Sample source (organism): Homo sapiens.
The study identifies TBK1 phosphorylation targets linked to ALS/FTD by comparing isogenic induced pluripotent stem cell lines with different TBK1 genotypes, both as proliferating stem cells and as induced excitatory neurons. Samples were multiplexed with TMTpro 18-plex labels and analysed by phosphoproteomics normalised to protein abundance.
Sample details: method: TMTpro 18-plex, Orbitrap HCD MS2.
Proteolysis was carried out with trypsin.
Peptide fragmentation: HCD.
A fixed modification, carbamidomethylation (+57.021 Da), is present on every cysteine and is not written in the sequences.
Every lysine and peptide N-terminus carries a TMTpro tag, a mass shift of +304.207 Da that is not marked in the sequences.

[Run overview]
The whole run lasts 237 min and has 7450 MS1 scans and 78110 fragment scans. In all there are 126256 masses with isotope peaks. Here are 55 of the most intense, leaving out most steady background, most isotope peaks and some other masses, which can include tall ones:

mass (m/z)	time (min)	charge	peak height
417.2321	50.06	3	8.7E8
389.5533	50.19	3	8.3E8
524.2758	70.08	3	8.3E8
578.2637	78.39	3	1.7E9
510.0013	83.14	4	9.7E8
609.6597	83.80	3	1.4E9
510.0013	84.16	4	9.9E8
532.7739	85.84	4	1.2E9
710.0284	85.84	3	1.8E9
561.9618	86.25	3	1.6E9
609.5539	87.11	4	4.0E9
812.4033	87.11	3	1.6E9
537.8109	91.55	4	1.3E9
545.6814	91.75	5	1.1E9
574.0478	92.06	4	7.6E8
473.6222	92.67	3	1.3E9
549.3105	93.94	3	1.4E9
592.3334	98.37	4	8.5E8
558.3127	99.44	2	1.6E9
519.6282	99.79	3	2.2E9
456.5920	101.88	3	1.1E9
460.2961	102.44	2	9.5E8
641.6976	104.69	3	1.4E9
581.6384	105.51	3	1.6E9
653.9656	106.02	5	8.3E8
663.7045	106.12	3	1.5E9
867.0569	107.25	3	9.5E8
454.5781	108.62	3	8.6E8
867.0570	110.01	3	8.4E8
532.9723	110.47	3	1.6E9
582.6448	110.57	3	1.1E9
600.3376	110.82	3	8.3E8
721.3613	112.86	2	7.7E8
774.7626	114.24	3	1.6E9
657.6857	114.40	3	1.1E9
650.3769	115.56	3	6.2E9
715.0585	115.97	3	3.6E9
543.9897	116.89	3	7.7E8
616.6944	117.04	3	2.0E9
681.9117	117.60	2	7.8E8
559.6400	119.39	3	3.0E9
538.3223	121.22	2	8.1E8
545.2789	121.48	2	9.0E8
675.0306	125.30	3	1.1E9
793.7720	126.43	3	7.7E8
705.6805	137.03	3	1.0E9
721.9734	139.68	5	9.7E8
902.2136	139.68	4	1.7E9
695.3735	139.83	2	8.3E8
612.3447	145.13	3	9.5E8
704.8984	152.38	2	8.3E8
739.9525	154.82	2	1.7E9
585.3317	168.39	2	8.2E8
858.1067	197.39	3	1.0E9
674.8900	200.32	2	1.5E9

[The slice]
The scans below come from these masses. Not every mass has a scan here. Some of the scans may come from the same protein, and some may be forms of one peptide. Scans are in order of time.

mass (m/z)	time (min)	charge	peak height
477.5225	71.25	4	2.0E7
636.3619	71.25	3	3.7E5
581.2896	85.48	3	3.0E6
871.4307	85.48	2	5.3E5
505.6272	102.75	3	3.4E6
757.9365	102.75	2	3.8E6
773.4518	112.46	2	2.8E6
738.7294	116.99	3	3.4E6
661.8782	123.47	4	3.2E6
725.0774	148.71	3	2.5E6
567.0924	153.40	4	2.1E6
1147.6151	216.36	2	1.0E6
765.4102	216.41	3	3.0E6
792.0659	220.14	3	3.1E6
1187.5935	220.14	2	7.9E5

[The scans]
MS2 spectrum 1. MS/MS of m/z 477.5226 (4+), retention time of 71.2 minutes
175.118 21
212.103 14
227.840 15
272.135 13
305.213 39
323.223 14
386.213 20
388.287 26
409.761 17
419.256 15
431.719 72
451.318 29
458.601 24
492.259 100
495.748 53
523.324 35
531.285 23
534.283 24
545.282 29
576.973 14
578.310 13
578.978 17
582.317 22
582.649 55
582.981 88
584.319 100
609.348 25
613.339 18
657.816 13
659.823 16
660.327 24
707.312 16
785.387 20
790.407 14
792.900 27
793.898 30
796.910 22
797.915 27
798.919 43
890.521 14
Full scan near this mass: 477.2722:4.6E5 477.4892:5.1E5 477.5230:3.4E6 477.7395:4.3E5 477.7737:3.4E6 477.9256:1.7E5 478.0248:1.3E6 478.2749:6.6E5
Assignments: {"451.318": "y1", "409.761": "y4 2+", "523.324": "y6 2+", "609.348": "y8 2+", "458.601": "y9 3+", "419.256": "b1", "534.283": "b2", "431.719": "b5 2+", "495.748": "b6 2+", "545.282": "b7 2+", "305.213": "tag ion"}
Match: NDRGDQVPNRK (confidence 99%)

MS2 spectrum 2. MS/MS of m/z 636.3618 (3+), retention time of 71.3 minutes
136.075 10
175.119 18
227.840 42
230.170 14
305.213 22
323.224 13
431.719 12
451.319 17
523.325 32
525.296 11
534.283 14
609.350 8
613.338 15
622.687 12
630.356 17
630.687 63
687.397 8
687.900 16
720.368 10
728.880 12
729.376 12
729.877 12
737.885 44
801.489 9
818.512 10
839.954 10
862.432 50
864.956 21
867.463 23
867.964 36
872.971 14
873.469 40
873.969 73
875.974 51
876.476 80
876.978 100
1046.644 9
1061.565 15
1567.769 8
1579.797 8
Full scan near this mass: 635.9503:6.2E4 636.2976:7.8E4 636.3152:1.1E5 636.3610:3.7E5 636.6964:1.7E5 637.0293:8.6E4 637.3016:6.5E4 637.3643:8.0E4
Same neutral mass as scan 1, at another charge and at about the same time. Shared peaks include scan 1's b2, b5 2+, y1, y6 2+ and y8 2+.
Assignments: {"451.319": "y1", "818.512": "y4", "523.325": "y6 2+", "609.350": "y8 2+", "687.397": "y9 2+", "534.283": "b2", "862.432": "b5", "431.719": "b5 2+", "728.880": "b10 2+", "801.489": "y4-NH3", "720.368": "b10-NH3 2+", "630.356": "parent-H2O 3+", "630.687": "parent-NH3 3+", "305.213": "tag ion", "729.376": "b10 2+ isotope", "729.877": "b10 2+ 2nd isotope"}
Match: NDRGDQVPNRK (confidence 99%)

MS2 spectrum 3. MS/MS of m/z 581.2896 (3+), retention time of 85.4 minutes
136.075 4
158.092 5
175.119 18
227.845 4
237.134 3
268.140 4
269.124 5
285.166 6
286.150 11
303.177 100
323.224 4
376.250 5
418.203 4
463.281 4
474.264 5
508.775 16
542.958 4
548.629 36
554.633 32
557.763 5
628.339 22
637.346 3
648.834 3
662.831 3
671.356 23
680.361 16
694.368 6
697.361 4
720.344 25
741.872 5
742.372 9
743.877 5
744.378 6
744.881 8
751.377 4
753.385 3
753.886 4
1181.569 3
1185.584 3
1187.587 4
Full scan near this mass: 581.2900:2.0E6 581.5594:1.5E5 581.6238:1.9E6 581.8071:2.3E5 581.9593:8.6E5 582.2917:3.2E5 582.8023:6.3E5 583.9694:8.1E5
Assignments: {"175.119": "y1", "303.177": "y2", "418.203": "y3", "628.339": "y5", "376.250": "b1", "463.281": "b2", "637.346": "b4", "694.368": "b5", "474.264": "b7 2+", "557.763": "b8 2+", "662.831": "b10 2+", "720.344": "b11 2+", "158.092": "y1-NH3", "285.166": "y2-H2O", "286.150": "y2-NH3", "697.361": "y6-H3PO4", "508.775": "b8-H3PO4 2+", "671.356": "b11-H3PO4 2+", "548.629": "parent-H3PO4 3+"}
Match: ASSSGPRS(+79.97)PLDQR (confidence 99%)

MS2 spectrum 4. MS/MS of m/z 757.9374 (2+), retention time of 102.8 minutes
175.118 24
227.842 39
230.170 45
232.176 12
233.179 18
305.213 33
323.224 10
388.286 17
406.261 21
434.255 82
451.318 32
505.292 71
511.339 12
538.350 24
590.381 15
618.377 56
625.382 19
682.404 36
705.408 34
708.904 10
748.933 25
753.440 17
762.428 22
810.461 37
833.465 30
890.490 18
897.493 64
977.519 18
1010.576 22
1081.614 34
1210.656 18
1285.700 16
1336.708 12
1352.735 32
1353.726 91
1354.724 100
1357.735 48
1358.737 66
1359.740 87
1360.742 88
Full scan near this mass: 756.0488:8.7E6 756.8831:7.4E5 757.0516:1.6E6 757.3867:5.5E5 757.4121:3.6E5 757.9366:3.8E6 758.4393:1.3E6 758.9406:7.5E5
Assignments: {"451.318": "y1", "538.350": "y2", "625.382": "y3", "682.404": "y4", "753.440": "y5", "810.461": "y6", "897.493": "y7", "1010.576": "y8", "1081.614": "y9", "434.255": "b1", "505.292": "b2", "618.377": "b3", "705.408": "b4", "762.428": "b5", "833.465": "b6", "890.490": "b7", "977.519": "b8", "406.261": "a1", "590.381": "a3", "748.933": "parent-H2O 2+", "305.213": "tag ion"}
Match: EALSGAGSSK (confidence 99%)

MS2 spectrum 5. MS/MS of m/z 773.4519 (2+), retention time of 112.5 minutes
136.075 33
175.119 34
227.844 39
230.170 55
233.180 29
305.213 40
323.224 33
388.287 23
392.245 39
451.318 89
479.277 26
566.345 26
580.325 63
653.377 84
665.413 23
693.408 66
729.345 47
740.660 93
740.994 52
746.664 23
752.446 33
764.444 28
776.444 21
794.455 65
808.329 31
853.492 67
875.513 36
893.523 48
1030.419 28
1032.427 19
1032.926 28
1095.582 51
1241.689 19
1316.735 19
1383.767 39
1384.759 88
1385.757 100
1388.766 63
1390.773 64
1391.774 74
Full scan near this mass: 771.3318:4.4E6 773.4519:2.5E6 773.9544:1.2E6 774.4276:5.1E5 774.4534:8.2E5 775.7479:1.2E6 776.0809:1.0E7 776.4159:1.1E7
Assignments: {"451.318": "y1", "566.345": "y2", "653.377": "y3", "752.446": "y4", "853.492": "y5", "392.245": "b1", "479.277": "b2", "580.325": "b3", "693.408": "b4", "794.455": "b5", "893.523": "b6", "1095.582": "b8", "776.444": "b5-H2O", "875.513": "b6-H2O", "665.413": "a4", "764.444": "parent-H2O 2+", "305.213": "tag ion"}
Match: SSTITVSDK (confidence 99%)

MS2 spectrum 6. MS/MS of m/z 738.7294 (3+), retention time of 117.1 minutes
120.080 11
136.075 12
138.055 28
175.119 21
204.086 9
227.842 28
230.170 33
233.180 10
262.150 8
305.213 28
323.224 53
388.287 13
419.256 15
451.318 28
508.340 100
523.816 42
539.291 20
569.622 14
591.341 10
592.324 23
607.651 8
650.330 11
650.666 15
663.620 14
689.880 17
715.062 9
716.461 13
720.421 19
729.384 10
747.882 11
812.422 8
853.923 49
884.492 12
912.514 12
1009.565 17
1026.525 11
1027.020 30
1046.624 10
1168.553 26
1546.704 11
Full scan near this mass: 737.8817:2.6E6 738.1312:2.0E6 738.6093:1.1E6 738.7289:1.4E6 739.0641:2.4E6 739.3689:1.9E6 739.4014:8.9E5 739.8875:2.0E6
Assignments: {"451.318": "y1", "508.340": "y2", "720.421": "y4", "1046.624": "y7", "523.816": "y7 2+", "812.422": "y13 2+", "419.256": "b1", "591.341": "b3", "1168.553": "b9", "747.882": "b12 2+", "853.923": "b14 2+", "120.080": "imm(F)", "305.213": "tag ion"}
Match: NTAGGSNFDGLRPN(+0.98)GK (confidence 85%)

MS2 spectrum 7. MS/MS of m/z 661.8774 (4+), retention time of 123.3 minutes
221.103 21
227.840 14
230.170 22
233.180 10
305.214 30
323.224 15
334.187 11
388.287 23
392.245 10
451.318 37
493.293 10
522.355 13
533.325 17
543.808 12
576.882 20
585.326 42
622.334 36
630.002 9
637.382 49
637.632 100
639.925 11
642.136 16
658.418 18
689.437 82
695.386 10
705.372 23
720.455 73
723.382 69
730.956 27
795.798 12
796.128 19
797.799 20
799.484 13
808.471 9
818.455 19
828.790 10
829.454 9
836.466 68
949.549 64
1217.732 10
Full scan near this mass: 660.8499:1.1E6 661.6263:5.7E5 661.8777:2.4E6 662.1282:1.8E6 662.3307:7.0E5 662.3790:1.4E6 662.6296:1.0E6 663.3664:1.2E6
Assignments: {"451.318": "y1", "522.355": "y2", "720.455": "y4", "576.882": "y5 2+", "689.437": "y7 2+", "392.245": "b1", "493.293": "b2", "622.334": "b3", "723.382": "b4", "836.466": "b5", "949.549": "b6", "543.808": "b7 2+", "730.956": "y8-H3PO4 2+", "799.484": "y9-H3PO4 2+", "705.372": "b4-H2O", "818.455": "b5-H2O", "585.326": "b8-H3PO4 2+", "695.386": "a4", "808.471": "a5", "637.382": "parent-H3PO4 4+", "658.418": "internal-PQK", "305.214": "tag ion", "637.632": "parent-H3PO4 4+ isotope"}
Match: STETILHT(+79.97)PQKPTAK (confidence 99%)

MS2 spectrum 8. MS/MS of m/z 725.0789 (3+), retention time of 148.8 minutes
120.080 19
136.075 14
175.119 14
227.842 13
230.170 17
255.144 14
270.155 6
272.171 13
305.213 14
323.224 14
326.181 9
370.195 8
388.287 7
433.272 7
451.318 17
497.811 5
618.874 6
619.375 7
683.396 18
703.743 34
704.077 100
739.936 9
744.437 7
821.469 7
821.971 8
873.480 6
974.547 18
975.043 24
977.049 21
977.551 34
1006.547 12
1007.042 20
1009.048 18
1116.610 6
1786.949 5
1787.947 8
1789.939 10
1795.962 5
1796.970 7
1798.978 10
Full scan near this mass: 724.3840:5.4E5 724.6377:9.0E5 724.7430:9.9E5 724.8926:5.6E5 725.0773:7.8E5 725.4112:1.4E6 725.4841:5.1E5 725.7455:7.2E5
Assignments: {"175.119": "y1", "272.171": "y2", "433.272": "b1", "497.811": "b3 2+", "618.874": "b5 2+", "683.396": "b6 2+", "739.936": "b7 2+", "821.469": "b8 2+", "255.144": "y2-NH3", "744.437": "y6-CH4SO", "873.480": "y7-CH4SO", "703.743": "parent-CH4SO 3+", "136.075": "imm(Y)", "305.213": "tag ion", "619.375": "b5 2+ isotope", "821.971": "b8 2+ isotope"}
Match: QKELEEIYM(+15.99)LPR (confidence 99%)

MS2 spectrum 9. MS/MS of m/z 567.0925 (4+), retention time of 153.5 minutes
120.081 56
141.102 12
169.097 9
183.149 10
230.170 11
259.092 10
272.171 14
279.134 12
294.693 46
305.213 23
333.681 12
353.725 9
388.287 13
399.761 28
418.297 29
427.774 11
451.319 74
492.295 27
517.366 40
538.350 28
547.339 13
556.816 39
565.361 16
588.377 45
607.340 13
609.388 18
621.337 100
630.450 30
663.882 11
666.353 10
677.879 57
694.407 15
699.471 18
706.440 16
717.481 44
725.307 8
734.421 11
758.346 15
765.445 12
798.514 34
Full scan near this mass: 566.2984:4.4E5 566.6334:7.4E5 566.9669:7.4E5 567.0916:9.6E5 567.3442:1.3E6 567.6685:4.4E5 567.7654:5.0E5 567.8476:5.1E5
Assignments: {"451.319": "y1", "588.377": "y2", "294.693": "y2 2+", "798.514": "y4", "399.761": "y4 2+", "418.297": "b1", "517.366": "b2", "630.450": "b3", "717.481": "b4", "427.774": "b5 2+", "492.295": "b6 2+", "556.816": "b7 2+", "621.337": "b8 2+", "677.879": "b9 2+", "734.421": "b10 2+", "699.471": "b4-H2O", "259.092": "internal-EE", "305.213": "tag ion"}
Match: LVISHEEELIPLHK (confidence 99%)

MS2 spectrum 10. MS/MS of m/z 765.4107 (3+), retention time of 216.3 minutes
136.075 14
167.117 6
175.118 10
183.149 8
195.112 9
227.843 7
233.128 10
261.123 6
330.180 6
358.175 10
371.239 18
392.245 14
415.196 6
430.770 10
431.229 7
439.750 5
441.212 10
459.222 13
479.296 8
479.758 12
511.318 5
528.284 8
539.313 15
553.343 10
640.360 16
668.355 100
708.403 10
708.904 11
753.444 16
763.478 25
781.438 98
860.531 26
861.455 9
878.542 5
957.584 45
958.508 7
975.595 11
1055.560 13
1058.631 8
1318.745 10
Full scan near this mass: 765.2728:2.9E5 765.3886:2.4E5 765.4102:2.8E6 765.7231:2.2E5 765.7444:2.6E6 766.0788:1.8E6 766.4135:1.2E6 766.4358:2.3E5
Assignments: {"175.118": "y1", "371.239": "y3", "861.455": "y7", "431.229": "y7 2+", "958.508": "y8", "479.758": "y8 2+", "1055.560": "y9", "528.284": "y9 2+", "392.245": "b1", "539.313": "b2", "668.355": "b3", "781.438": "b4", "553.343": "y5-H3PO4", "763.478": "y7-H3PO4", "860.531": "y8-H3PO4", "430.770": "y8-H3PO4 2+", "957.584": "y9-H3PO4", "479.296": "y9-H3PO4 2+", "1058.631": "y10-H3PO4", "1318.745": "y12-H3PO4", "708.403": "y13-H3PO4 2+", "511.318": "a2", "640.360": "a3", "753.444": "a4", "167.117": "internal-PP-CO", "195.112": "internal-PP", "233.128": "internal-PY-CO", "261.123": "internal-PY", "358.175": "internal-PPY", "459.222": "internal-PPYT", "136.075": "imm(Y)", "708.904": "y13-H3PO4 2+ isotope"}
Match: SFELPPYTPPPILS(+79.97)PVR (confidence 99%)

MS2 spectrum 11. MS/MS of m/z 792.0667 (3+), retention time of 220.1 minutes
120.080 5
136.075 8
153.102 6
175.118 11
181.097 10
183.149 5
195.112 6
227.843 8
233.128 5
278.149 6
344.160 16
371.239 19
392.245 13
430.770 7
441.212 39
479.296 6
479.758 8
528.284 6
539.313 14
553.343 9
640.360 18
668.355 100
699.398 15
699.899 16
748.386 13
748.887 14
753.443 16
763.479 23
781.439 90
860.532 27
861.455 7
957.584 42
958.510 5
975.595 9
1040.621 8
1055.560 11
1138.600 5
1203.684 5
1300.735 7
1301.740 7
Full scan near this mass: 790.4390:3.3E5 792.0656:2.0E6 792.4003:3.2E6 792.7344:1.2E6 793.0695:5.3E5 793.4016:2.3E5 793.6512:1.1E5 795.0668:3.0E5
Compared with scan 10, the neutral mass is about 79.97 Da heavier. Shared peaks include that scan's b4, y1, y3, y7, y8, y8 2+, y9 and y9 2+.
Assignments: {"175.118": "y1", "371.239": "y3", "861.455": "y7", "958.510": "y8", "479.758": "y8 2+", "1055.560": "y9", "528.284": "y9 2+", "392.245": "b1", "539.313": "b2", "668.355": "b3", "781.439": "b4", "1138.600": "b7", "553.343": "y5-H3PO4", "763.479": "y7-H3PO4", "860.532": "y8-H3PO4", "430.770": "y8-H3PO4 2+", "957.584": "y9-H3PO4", "479.296": "y9-H3PO4 2+", "748.386": "y13-H3PO4 2+", "640.360": "a3", "753.443": "a4", "195.112": "internal-PP", "120.080": "imm(F)", "136.075": "imm(Y)", "748.887": "y13-H3PO4 2+ isotope"}
Match: SFELPPYT(+79.97)PPPILS(+79.97)PVR (confidence 98%)

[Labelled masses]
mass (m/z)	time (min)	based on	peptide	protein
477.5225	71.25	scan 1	NDRGDQVPNRK	CCAR1
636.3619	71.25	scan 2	NDRGDQVPNRK	CCAR1
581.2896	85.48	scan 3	ASSSGPRS(+79.97)PLDQR	CHD1
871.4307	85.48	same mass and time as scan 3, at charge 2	ASSSGPRS(+79.97)PLDQR	CHD1
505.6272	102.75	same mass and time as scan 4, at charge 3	EALSGAGSSK	CHD1
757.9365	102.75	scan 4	EALSGAGSSK	CHD1
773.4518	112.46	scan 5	SSTITVSDK	INPP5B
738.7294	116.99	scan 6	NTAGGSNFDGLRPN(+0.98)GK	INPP5B
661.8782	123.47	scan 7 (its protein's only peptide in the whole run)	STETILHT(+79.97)PQKPTAK	SPIDR (rests on one peptide)
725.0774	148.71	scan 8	QKELEEIYM(+15.99)LPR	CHD1 (or a close relative)
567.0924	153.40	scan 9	LVISHEEELIPLHK	CHD1
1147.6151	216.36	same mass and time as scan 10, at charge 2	SFELPPYTPPPILS(+79.97)PVR	MIDEAS
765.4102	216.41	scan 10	SFELPPYTPPPILS(+79.97)PVR	MIDEAS
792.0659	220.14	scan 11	SFELPPYT(+79.97)PPPILS(+79.97)PVR	MIDEAS
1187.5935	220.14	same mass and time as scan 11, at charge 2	SFELPPYT(+79.97)PPPILS(+79.97)PVR	MIDEAS

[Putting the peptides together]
- Scans 3, 4, 8 and 9: 4 peptides of Chromodomain-helicase-DNA-binding protein 1 (CHD1, O14646). These scans cover residues 1061-1072, 1213-1226, 1321-1330 and 1670-1682 of its 1710 residues. 1 of the peptides could also come from a close relative.
- Scans 5 and 6: 2 peptides of Type II inositol 1,4,5-trisphosphate 5-phosphatase (INPP5B, P32019). These scans cover residues 255-270 and 304-312 of its 993 residues.